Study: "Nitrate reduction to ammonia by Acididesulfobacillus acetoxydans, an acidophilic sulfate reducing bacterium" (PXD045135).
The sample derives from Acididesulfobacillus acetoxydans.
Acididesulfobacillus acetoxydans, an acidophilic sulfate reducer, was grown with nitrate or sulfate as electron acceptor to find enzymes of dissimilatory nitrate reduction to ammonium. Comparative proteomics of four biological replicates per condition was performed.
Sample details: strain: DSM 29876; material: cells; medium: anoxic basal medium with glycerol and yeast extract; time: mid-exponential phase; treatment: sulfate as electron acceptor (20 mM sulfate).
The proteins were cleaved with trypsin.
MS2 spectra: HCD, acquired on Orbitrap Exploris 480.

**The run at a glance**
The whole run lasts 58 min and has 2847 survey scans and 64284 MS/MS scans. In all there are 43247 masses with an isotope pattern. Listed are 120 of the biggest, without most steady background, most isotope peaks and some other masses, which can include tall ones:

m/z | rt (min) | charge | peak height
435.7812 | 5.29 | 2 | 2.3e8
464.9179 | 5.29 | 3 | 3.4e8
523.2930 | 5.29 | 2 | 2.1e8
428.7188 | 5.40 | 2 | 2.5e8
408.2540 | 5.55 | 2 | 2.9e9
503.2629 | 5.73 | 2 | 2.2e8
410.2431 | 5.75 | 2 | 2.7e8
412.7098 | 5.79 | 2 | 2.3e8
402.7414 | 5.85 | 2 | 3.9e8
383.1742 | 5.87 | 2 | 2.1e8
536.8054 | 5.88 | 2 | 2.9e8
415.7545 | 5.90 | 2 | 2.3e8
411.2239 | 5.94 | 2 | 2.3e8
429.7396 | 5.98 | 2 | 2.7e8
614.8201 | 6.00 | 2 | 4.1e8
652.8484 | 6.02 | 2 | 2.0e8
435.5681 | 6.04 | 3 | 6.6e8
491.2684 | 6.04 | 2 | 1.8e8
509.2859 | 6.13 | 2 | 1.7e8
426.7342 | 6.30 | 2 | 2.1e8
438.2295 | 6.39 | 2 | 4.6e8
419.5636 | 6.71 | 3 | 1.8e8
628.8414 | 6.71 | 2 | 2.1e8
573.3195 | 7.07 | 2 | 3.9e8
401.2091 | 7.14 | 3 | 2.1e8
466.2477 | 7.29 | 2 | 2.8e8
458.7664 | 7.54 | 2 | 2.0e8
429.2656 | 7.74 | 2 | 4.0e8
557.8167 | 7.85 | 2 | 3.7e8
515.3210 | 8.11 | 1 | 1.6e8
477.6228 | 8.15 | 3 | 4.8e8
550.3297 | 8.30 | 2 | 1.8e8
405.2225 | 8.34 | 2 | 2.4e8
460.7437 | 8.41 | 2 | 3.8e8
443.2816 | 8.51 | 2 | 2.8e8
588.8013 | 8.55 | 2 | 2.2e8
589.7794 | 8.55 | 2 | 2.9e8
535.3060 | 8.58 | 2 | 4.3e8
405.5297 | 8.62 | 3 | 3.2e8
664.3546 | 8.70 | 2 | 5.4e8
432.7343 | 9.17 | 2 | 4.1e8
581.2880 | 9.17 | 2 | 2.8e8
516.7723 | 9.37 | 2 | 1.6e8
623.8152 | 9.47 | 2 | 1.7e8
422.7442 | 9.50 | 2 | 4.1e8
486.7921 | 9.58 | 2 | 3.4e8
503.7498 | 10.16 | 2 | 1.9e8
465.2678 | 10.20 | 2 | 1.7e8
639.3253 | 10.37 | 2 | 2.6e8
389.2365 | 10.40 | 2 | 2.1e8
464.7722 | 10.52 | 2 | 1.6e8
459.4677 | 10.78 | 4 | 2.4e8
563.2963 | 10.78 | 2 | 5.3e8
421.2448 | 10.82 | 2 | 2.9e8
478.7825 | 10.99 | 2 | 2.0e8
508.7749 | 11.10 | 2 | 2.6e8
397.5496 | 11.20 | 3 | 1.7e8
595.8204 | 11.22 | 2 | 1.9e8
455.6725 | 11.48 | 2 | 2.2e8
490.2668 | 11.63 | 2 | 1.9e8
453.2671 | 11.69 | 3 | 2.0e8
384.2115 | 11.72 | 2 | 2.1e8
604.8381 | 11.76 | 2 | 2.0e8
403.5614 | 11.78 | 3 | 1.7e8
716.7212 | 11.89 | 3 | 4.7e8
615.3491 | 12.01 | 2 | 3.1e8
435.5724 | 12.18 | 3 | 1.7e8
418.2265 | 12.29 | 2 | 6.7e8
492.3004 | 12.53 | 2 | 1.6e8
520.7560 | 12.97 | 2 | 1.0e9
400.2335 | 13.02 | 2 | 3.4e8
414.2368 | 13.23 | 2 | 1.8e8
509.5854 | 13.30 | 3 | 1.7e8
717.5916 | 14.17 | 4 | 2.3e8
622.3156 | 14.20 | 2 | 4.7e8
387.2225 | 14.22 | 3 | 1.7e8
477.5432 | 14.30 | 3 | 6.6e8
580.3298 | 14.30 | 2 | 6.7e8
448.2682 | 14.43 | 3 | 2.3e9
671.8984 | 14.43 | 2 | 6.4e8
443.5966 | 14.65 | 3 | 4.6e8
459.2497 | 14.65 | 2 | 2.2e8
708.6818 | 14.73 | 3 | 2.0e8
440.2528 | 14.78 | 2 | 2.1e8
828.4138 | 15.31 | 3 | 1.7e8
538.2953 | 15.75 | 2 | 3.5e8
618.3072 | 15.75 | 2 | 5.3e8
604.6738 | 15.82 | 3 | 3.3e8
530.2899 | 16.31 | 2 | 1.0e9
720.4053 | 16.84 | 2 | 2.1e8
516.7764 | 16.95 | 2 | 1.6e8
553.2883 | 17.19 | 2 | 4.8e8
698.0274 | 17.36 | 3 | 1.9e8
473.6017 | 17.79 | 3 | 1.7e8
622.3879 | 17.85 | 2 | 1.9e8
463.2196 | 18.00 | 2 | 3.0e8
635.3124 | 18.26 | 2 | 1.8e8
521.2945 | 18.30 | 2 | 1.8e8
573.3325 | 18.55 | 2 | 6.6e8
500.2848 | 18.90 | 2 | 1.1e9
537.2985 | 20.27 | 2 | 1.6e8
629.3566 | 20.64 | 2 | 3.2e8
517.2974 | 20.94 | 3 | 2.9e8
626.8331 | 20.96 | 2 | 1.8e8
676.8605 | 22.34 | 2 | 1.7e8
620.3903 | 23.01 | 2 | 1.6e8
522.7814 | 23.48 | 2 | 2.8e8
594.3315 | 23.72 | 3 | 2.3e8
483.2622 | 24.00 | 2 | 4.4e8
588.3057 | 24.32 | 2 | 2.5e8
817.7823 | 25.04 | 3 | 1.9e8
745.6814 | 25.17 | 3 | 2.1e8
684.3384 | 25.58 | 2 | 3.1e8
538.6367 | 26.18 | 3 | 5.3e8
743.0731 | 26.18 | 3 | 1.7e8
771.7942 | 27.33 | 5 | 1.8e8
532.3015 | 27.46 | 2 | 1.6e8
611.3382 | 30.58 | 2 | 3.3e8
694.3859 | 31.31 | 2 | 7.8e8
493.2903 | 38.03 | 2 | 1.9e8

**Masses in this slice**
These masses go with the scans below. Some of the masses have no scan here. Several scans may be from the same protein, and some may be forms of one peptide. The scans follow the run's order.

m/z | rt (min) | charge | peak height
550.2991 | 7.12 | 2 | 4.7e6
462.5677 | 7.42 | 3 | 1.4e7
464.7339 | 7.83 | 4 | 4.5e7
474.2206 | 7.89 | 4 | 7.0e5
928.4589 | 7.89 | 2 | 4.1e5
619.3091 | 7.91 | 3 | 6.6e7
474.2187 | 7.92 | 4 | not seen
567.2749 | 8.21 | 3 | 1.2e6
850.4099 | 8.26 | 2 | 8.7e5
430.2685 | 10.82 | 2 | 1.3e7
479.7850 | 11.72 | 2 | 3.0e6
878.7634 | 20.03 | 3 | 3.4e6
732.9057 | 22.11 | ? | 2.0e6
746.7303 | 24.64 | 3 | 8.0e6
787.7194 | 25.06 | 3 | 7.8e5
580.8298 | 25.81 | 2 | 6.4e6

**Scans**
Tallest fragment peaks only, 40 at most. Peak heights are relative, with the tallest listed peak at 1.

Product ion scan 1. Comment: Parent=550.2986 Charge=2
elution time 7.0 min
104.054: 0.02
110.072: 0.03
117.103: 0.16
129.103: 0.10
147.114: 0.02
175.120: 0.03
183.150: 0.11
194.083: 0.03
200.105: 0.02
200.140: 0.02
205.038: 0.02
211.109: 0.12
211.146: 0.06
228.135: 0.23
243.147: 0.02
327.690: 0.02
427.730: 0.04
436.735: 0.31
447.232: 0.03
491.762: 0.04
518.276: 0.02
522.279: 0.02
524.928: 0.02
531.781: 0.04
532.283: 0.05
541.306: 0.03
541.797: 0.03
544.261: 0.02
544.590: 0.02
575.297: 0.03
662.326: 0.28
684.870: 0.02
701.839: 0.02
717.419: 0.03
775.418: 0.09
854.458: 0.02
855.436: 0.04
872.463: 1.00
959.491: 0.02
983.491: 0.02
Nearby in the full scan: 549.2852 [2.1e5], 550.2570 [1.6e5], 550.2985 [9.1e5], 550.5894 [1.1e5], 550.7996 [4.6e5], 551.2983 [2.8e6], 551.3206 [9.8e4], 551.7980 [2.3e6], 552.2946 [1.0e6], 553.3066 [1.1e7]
Ranking:
1. VQPLSQSGQR - 99%
From: Curved DNA-binding protein (DEACI_2490, A0A8S0WZ70)
What each peak is: 175.120 y1; 447.232 y4; 575.297 y5; 662.326 y6; 775.418 y7; 872.463 y8; 436.735 y8++; 228.135 b2; 854.458 y8-H2O; 855.436 y8-NH3; 427.730 y8-H2O++; 983.491 y9-NH3; 491.762 y9-H2O++; 211.109 b2-NH3; 200.140 a2; 183.150 internal PL-CO; 211.146 internal PL

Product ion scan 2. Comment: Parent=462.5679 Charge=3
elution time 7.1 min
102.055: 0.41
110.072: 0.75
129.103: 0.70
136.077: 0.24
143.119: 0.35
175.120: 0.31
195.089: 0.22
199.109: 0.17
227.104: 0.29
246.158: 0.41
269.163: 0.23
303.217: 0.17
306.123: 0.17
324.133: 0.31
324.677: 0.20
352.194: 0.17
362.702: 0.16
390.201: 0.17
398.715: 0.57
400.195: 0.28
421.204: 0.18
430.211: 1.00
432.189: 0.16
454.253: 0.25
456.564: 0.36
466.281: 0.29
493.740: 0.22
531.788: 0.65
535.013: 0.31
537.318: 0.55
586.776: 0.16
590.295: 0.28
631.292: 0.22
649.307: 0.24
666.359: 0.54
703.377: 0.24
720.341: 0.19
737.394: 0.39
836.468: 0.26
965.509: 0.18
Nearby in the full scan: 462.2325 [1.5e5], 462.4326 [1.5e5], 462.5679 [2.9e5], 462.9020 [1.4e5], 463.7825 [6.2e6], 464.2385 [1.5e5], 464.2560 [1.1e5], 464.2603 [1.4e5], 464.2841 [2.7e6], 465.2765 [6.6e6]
Ranking:
1. EGHPEVAEAYKR - 99%
From: Ferritin- like diiron domain protein (DEACI_0288, A0A8S0WDX7)
What each peak is: 175.120 y1; 303.217 y2; 466.281 y3; 537.318 y4; 269.163 y4++; 666.359 y5; 737.394 y6; 836.468 y7; 965.509 y8; 531.788 y9++; 324.133 b3; 649.307 b6; 720.341 b7; 324.677 y5-H2O++; 306.123 b3-H2O; 631.292 b6-H2O; 102.055 a1; 456.564 parent-H2O+++; 195.089 internal GH; 199.109 internal PE-CO; 227.104 internal PE; 110.072 Imm-H; 136.077 Imm-Y

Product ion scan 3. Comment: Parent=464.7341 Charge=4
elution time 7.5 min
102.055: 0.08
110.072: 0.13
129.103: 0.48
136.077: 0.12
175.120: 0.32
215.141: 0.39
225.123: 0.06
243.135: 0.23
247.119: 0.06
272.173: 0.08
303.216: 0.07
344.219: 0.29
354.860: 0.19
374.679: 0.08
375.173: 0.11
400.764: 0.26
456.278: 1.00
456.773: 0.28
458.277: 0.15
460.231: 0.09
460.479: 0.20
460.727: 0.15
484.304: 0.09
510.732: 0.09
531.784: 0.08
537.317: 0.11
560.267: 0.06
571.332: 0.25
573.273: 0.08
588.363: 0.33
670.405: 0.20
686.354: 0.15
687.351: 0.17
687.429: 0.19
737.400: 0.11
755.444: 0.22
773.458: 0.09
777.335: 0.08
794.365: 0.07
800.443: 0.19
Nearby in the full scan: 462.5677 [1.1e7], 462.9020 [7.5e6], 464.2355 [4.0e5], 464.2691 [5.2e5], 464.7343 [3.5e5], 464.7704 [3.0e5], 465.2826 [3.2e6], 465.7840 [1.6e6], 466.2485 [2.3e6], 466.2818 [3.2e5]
Against scan 2, this peptide measures about 470.23 Da heavier. Shared peaks include scan 2's y1, y2, y4, y6 and y9++. Shifted by that mass: that scan's b3 to 794.365 (b7 here).
Ranking:
1. QADREGHPEVAEAYKR - 90%
From: Ferritin- like diiron domain protein (DEACI_0288, A0A8S0WDX7)
What each peak is: 175.120 y1; 303.216 y2; 537.317 y4; 737.400 y6; 531.784 y9++; 354.860 y9+++; 794.365 b7; 510.732 b9++; 560.267 b10++; 777.335 b7-NH3; 460.231 parent-H2O++++; 460.479 parent-NH3++++; 102.055 Imm-E; 110.072 Imm-H; 136.077 Imm-Y; 460.727 parent-NH3++++ M+1

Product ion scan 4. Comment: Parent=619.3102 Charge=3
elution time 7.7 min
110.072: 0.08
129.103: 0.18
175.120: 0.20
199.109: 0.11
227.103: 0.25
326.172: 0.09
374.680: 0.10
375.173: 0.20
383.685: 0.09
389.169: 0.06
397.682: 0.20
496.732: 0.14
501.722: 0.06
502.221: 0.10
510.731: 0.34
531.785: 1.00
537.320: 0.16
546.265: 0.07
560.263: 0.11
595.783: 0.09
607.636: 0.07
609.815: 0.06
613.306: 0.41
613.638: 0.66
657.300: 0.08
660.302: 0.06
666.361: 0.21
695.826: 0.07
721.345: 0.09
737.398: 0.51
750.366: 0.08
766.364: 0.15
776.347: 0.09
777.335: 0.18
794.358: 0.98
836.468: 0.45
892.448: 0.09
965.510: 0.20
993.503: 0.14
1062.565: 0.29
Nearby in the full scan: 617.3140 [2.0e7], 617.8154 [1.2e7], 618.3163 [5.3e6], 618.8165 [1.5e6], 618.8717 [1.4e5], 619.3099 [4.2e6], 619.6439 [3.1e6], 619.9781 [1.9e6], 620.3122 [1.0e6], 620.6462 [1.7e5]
Same neutral mass as scan 3, in a different charge state and at about the same time. Shared peaks include that scan's b7, b9++, b10++, y1, y4, y6 and y9++.
Ranking:
1. QADREGHPEVAEAYKR - 99%
From: Ferritin- like diiron domain protein (DEACI_0288, A0A8S0WDX7)
What each peak is: 175.120 y1; 537.320 y4; 666.361 y5; 737.398 y6; 836.468 y7; 965.510 y8; 1062.565 y9; 531.785 y9++; 657.300 b6; 794.358 b7; 397.682 b7++; 510.731 b9++; 560.263 b10++; 595.783 b11++; 660.302 b12++; 695.826 b13++; 776.347 b7-H2O; 777.335 b7-NH3; 389.169 b7-NH3++; 501.722 b9-H2O++; 502.221 b9-NH3++; 766.364 a7; 613.306 parent-H2O+++; 613.638 parent-NH3+++; 199.109 internal PE-CO; 227.103 internal PE; 326.172 internal PEV; 110.072 Imm-H

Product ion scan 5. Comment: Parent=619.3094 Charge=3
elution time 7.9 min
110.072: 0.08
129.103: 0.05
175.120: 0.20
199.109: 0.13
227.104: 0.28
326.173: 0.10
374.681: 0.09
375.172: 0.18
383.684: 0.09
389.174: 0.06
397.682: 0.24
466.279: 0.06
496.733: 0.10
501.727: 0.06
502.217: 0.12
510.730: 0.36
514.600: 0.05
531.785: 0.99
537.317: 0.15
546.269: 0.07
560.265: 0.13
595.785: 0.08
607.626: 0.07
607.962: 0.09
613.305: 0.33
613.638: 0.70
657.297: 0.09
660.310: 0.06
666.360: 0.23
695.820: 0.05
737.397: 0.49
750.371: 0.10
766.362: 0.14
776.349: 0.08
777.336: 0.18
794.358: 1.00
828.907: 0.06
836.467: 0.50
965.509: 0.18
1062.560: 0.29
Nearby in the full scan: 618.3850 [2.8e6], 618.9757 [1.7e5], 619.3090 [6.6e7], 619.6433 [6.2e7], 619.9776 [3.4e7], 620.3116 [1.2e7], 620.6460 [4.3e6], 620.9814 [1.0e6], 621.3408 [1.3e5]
The same neutral mass as scan 3, in a different charge state and at about the same time. Shared peaks include scan 3's b7, b9++, b10++, y1, y4, y6 and y9++.
Ranking:
1. QADREGHPEVAEAYKR - 99%
From: Ferritin- like diiron domain protein (DEACI_0288, A0A8S0WDX7)
What each peak is: 175.120 y1; 466.279 y3; 537.317 y4; 666.360 y5; 737.397 y6; 836.467 y7; 965.509 y8; 1062.560 y9; 531.785 y9++; 514.600 y13+++; 828.907 y14++; 657.297 b6; 794.358 b7; 397.682 b7++; 510.730 b9++; 560.265 b10++; 595.785 b11++; 660.310 b12++; 695.820 b13++; 776.349 b7-H2O; 777.336 b7-NH3; 501.727 b9-H2O++; 502.217 b9-NH3++; 766.362 a7; 613.305 parent-H2O+++; 613.638 parent-NH3+++; 199.109 internal PE-CO; 227.104 internal PE; 326.173 internal PEV; 110.072 Imm-H

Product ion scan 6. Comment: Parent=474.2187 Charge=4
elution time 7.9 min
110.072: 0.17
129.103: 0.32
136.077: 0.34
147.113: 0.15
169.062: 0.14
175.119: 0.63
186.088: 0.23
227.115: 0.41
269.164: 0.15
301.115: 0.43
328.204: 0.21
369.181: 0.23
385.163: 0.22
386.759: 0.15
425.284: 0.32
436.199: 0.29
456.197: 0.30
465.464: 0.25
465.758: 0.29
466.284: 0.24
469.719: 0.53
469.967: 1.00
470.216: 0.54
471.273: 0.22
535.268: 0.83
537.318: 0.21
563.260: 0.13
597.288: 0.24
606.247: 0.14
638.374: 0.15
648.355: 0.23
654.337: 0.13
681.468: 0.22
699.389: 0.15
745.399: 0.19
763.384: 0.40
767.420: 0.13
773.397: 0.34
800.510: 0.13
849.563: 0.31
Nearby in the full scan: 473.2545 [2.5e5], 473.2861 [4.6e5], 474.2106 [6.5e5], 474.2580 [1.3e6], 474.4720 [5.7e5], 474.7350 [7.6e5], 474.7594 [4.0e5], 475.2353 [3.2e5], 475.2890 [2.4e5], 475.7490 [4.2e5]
Ranking: none found

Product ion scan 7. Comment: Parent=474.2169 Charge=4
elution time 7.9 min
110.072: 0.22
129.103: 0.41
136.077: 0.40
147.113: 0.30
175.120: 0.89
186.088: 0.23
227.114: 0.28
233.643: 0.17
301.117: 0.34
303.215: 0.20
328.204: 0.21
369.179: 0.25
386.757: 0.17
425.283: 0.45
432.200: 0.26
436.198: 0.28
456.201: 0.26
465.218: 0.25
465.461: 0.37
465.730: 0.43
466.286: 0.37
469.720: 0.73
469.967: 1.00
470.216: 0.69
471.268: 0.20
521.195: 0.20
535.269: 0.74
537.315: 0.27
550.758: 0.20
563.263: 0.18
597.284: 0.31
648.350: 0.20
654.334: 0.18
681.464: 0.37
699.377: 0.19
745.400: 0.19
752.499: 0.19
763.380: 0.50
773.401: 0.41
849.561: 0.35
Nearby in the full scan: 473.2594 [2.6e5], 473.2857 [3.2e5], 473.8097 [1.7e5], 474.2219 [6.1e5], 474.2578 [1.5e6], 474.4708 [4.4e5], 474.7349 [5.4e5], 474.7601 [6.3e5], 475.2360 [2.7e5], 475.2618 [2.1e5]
Ranking:
1. QADREGHPEVAEAYKR with a calcium ion in place of two protons (+37.947 Da) (unlocalised) - 40%
From: Ferritin- like diiron domain protein (DEACI_0288, A0A8S0WDX7), if the peptide is right
What each peak is: 175.120 y1; 303.215 y2; 233.643 y3++; 537.315 y4; 550.758 y9++; 432.200 y11+++; 648.350 y5-H2O; 227.114 b4-H2O++; 521.195 b9-NH3++; 469.720 parent-H2O++++; 469.967 parent-NH3++++; 110.072 Imm-H; 136.077 Imm-Y; 470.216 parent-NH3++++ M+1

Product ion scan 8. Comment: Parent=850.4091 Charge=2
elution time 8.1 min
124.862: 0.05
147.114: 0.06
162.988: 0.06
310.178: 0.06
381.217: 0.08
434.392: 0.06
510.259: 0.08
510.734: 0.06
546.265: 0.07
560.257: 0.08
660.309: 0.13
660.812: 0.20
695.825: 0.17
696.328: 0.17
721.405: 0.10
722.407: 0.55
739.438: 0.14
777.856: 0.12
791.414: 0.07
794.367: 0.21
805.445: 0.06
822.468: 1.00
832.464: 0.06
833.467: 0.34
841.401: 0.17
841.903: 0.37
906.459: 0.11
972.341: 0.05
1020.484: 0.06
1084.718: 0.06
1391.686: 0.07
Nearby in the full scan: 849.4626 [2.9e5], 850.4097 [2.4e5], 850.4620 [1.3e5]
Against scan 5, this peptide measures about 156.10 Da lighter. Shared peaks include that scan's b7, b9++, b10++, b12++ and b13++. Shifted by that mass: scan 5's y3 to 310.178 (y2 here), y4 to 381.217 (y3 here), y5 to 510.259 (y4 here), y9 to 906.459 (y8 here).
Ranking:
1. QADREGHPEVAEAYK - 99%
From: Ferritin- like diiron domain protein (DEACI_0288, A0A8S0WDX7)
What each peak is: 147.114 y1; 310.178 y2; 381.217 y3; 510.259 y4; 906.459 y8; 794.367 b7; 510.734 b9++; 560.257 b10++; 660.309 b12++; 695.825 b13++; 777.856 y14-NH3++; 841.401 parent-H2O++; 841.903 parent-NH3++; 660.812 b12++ M+1; 696.328 b13++ M+1

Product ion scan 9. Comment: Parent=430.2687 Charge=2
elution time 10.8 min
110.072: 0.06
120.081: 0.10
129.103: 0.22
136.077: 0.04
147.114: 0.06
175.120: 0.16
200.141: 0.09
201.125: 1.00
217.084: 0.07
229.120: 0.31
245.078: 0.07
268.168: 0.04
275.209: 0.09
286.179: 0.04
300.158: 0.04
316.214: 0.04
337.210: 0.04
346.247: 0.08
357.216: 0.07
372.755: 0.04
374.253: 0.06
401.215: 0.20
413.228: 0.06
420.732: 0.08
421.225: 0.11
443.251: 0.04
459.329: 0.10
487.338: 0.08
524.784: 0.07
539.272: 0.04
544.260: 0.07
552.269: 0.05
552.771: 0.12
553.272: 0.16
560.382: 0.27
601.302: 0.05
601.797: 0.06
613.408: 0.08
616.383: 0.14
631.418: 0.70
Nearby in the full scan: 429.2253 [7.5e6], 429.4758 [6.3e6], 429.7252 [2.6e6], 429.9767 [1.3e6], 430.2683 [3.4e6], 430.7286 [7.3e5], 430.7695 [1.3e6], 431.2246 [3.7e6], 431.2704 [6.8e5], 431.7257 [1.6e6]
Ranking:
1. DLATLAKK - 99%
From: Ferritin- like diiron domain protein (DEACI_0288, A0A8S0WDX7)
What each peak is: 147.114 y1; 275.209 y2; 346.247 y3; 459.329 y4; 560.382 y5; 631.418 y6; 316.214 y6++; 372.755 y7++; 229.120 b2; 300.158 b3; 357.216 b7++; 129.103 y1-H2O; 613.408 y6-H2O; 201.125 a2; 200.141 internal AK; 268.168 internal LAT-H2O; 286.179 internal LAT

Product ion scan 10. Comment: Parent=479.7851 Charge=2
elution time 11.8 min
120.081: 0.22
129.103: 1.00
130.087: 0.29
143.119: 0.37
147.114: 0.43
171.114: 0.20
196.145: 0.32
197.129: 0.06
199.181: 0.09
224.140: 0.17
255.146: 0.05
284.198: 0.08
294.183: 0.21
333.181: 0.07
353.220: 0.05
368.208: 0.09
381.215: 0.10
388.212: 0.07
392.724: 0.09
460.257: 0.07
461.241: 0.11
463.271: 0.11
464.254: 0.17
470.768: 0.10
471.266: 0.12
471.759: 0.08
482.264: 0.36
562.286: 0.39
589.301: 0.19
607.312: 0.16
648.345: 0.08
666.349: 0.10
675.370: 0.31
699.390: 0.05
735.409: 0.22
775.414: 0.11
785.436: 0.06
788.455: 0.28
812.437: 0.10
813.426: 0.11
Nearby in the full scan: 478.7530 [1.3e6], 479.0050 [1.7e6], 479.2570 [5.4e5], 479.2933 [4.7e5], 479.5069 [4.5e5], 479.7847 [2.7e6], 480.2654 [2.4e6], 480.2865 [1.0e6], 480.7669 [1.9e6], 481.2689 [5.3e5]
Ranking:
1. AVIITGAGEK - 99%
From: short-chain-enoyl-CoA hydratase (DEACI_1774, A0A8S0WXR9)
What each peak is: 147.114 y1; 333.181 y3; 461.241 y5; 562.286 y6; 675.370 y7; 788.455 y8; 171.114 b2; 284.198 b3; 129.103 y1-H2O; 130.087 y1-NH3; 143.119 a2; 471.266 parent-NH3++

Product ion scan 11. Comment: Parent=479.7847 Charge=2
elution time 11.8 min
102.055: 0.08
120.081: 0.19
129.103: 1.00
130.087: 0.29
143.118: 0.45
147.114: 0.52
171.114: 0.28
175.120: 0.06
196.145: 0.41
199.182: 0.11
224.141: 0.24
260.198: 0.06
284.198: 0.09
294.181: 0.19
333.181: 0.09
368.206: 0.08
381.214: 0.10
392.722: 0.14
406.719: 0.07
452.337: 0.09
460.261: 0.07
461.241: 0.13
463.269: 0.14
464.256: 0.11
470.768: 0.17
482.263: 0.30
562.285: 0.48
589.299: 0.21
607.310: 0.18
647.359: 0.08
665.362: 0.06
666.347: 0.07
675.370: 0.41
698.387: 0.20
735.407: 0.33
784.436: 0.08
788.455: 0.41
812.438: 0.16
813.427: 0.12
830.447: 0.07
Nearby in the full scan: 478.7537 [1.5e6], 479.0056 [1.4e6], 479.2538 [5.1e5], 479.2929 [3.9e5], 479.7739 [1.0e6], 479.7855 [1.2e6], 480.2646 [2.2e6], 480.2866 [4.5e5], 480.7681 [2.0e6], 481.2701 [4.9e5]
The same precursor as scan 10 and at about the same time. The peaks in common include scan 10's b2, b3, y1, y3, y5, y6, y7 and y8.
Ranking:
1. AVIITGAGEK - 99%
From: short-chain-enoyl-CoA hydratase (DEACI_1774, A0A8S0WXR9)
What each peak is: 147.114 y1; 333.181 y3; 461.241 y5; 562.285 y6; 675.370 y7; 788.455 y8; 171.114 b2; 284.198 b3; 129.103 y1-H2O; 130.087 y1-NH3; 143.118 a2; 102.055 Imm-E

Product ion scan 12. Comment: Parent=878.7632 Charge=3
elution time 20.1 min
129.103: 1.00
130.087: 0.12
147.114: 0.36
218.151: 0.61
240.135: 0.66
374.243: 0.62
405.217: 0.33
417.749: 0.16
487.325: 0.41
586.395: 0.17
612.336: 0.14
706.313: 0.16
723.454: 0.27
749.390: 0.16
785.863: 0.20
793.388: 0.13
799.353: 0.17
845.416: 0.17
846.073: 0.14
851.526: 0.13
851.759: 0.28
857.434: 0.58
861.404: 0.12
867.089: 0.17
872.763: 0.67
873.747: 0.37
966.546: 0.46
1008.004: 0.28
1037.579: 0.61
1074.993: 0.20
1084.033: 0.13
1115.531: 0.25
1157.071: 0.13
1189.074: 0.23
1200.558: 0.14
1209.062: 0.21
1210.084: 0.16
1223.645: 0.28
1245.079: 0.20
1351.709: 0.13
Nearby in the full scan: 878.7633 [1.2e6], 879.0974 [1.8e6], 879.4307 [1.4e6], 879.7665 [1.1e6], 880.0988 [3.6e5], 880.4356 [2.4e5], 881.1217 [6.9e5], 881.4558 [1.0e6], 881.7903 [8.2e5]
Ranking:
1. EKFSEKNESGM[Oxidation]QWADQHVIGVAK - 99%
From: Ferritin- like diiron domain protein (DEACI_0288, A0A8S0WDX7)
What each peak is: 147.114 y1; 218.151 y2; 374.243 y4; 487.325 y5; 586.395 y6; 723.454 y7; 851.526 y8; 966.546 y9; 1037.579 y10; 1223.645 y11; 612.336 y11++; 1351.709 y12; 1115.531 y20++; 1189.074 y21++; 405.217 b3; 749.390 b6; 706.313 b12++; 799.353 b13++; 1209.062 b21++; 129.103 y1-H2O; 130.087 y1-NH3; 417.749 y8-NH3++; 1157.071 y21-CH4SO++; 240.135 b2-H2O; 845.416 b7-H2O; 1200.558 b21-NH3++; 857.434 parent-CH4SO+++; 872.763 parent-H2O+++

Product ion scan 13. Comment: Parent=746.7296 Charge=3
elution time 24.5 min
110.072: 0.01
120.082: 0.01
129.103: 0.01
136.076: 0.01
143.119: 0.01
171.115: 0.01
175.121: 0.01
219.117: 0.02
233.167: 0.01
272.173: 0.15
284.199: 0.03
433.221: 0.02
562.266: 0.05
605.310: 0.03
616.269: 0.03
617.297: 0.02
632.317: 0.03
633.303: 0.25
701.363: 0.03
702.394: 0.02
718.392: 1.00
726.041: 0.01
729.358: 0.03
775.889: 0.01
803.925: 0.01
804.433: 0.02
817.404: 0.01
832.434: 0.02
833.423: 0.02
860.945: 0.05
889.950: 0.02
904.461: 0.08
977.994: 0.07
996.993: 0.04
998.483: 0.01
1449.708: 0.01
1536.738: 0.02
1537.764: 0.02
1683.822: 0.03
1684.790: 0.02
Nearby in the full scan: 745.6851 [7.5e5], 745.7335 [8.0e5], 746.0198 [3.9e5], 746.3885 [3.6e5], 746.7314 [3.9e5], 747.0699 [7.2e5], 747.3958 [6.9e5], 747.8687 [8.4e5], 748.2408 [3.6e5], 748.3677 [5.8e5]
Ranking:
1. GLIFSGGPASVRQEGAPQVDPR - 90%
From: GMP synthase [glutamine-hydrolyzing] (guaA, A0A8S0VWK5)
What each peak is: 175.121 y1; 272.173 y2; 803.925 y15++; 832.434 y16++; 860.945 y17++; 904.461 y18++; 977.994 y19++; 171.115 b2; 284.199 b3; 143.119 a2; 120.082 Imm-F; 804.433 y15++ M+1

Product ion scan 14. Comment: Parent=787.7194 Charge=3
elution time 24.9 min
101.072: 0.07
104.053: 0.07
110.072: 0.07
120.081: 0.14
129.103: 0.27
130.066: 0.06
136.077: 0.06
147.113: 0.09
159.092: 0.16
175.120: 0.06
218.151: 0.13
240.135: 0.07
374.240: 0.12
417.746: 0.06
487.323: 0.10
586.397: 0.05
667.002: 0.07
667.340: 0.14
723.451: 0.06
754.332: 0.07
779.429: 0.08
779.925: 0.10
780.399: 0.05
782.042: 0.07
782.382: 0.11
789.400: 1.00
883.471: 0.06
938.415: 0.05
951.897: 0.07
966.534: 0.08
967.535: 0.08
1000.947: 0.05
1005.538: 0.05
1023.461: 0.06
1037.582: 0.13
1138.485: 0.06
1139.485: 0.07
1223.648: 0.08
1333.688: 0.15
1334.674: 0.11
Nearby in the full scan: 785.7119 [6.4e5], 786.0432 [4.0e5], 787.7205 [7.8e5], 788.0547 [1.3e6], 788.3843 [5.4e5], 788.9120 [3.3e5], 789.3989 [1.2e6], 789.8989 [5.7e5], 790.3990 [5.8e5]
Against scan 12, this peptide measures about 273.13 Da lighter. The peaks in common include scan 12's y2, y4, y5, y6, y7, y9, y10 and y11.
Ranking:
1. FSEKNESGMQWADQHVIGVAK - 90%
From: Ferritin- like diiron domain protein (DEACI_0288, A0A8S0WDX7)
What each peak is: 147.113 y1; 218.151 y2; 374.240 y4; 487.323 y5; 586.397 y6; 723.451 y7; 966.534 y9; 1037.582 y10; 1223.648 y11; 1138.485 b10; 129.103 y1-H2O; 417.746 y8-NH3++; 1333.688 y12-H2O; 1334.674 y12-NH3; 782.042 parent-NH3+++; 101.072 Imm-Q; 104.053 Imm-M; 110.072 Imm-H; 120.081 Imm-F; 159.092 Imm-W; 782.382 parent-NH3+++ M+1; 967.535 y9 M+1; 1139.485 b10 M+1

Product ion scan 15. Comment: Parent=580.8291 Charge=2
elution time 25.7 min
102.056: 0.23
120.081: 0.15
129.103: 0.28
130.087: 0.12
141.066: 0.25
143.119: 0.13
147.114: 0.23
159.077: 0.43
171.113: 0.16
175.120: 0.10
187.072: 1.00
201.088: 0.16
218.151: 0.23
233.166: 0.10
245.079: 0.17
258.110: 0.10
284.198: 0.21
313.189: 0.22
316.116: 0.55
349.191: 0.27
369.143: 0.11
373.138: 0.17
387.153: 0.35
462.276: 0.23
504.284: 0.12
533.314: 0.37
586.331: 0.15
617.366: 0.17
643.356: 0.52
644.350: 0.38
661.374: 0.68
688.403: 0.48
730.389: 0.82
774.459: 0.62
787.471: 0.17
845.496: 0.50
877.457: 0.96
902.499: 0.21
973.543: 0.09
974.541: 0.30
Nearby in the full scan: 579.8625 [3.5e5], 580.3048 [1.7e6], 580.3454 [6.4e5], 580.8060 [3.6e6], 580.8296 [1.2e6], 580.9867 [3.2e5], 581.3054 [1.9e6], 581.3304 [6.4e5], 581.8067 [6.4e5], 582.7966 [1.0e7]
Compared with scan 13, the neutral mass is about 1077.52 Da lighter. Recurring here: that scan's b2, b3 and y1.
Ranking:
1. GLIFSGGPASVR - 99%
From: GMP synthase [glutamine-hydrolyzing] (guaA, A0A8S0VWK5)
What each peak is: 175.120 y1; 586.331 y6; 643.356 y7; 730.389 y8; 877.457 y9; 171.113 b2; 284.198 b3; 143.119 a2; 120.081 Imm-F
Probable co-eluting peptide: ADEAIQALMAK, 2+, precursor 580.81. Ions: 147.114 y1; 187.072 b2; 218.151 y2; 316.116 b3; 349.191 y3; 387.153 b4; 462.276 y4; 533.314 y5; 661.374 y6; 774.459 y7; 845.496 y8; 974.541 y9

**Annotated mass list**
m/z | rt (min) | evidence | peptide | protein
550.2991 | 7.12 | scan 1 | VQPLSQSGQR | Curved DNA-binding protein (A0A8S0WZ70)
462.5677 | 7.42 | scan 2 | EGHPEVAEAYKR | Ferritin- like diiron domain protein (A0A8S0WDX7)
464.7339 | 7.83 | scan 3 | QADREGHPEVAEAYKR | Ferritin- like diiron domain protein (A0A8S0WDX7)
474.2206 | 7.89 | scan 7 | QADREGHPEVAEAYKR with a calcium ion in place of two protons (+37.947 Da) (unlocalised) (only a guess) | Ferritin- like diiron domain protein (A0A8S0WDX7), if the peptide is right
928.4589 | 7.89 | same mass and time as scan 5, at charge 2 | QADREGHPEVAEAYKR | Ferritin- like diiron domain protein (A0A8S0WDX7)
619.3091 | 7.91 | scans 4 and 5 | QADREGHPEVAEAYKR | Ferritin- like diiron domain protein (A0A8S0WDX7)
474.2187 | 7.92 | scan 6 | not assigned | -
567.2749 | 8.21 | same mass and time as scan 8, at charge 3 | QADREGHPEVAEAYK | Ferritin- like diiron domain protein (A0A8S0WDX7)
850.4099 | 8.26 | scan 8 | QADREGHPEVAEAYK | Ferritin- like diiron domain protein (A0A8S0WDX7)
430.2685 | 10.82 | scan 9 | DLATLAKK | Ferritin- like diiron domain protein (A0A8S0WDX7)
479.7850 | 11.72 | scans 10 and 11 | AVIITGAGEK | short-chain-enoyl-CoA hydratase (A0A8S0WXR9)
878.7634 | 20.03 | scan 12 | EKFSEKNESGM[Oxidation]QWADQHVIGVAK | Ferritin- like diiron domain protein (A0A8S0WDX7)
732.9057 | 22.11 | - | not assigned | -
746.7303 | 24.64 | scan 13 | GLIFSGGPASVRQEGAPQVDPR | guaA
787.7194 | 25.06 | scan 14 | FSEKNESGMQWADQHVIGVAK | Ferritin- like diiron domain protein (A0A8S0WDX7)
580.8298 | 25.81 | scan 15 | GLIFSGGPASVR | guaA

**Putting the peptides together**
- Scans 2, 3, 4, 5, 8, 9, 12 and 14: 6 peptides of Ferritin- like diiron domain protein (DEACI_0288, A0A8S0WDX7). These scans cover residues 30-52, 82-97 and 141-148 of its 180 residues. Scan 7 may belong here too.
- Scans 13 and 15: 2 peptides of GMP synthase [glutamine-hydrolyzing] (guaA, A0A8S0VWK5). These scans cover residues 52-73 of its 513 residues.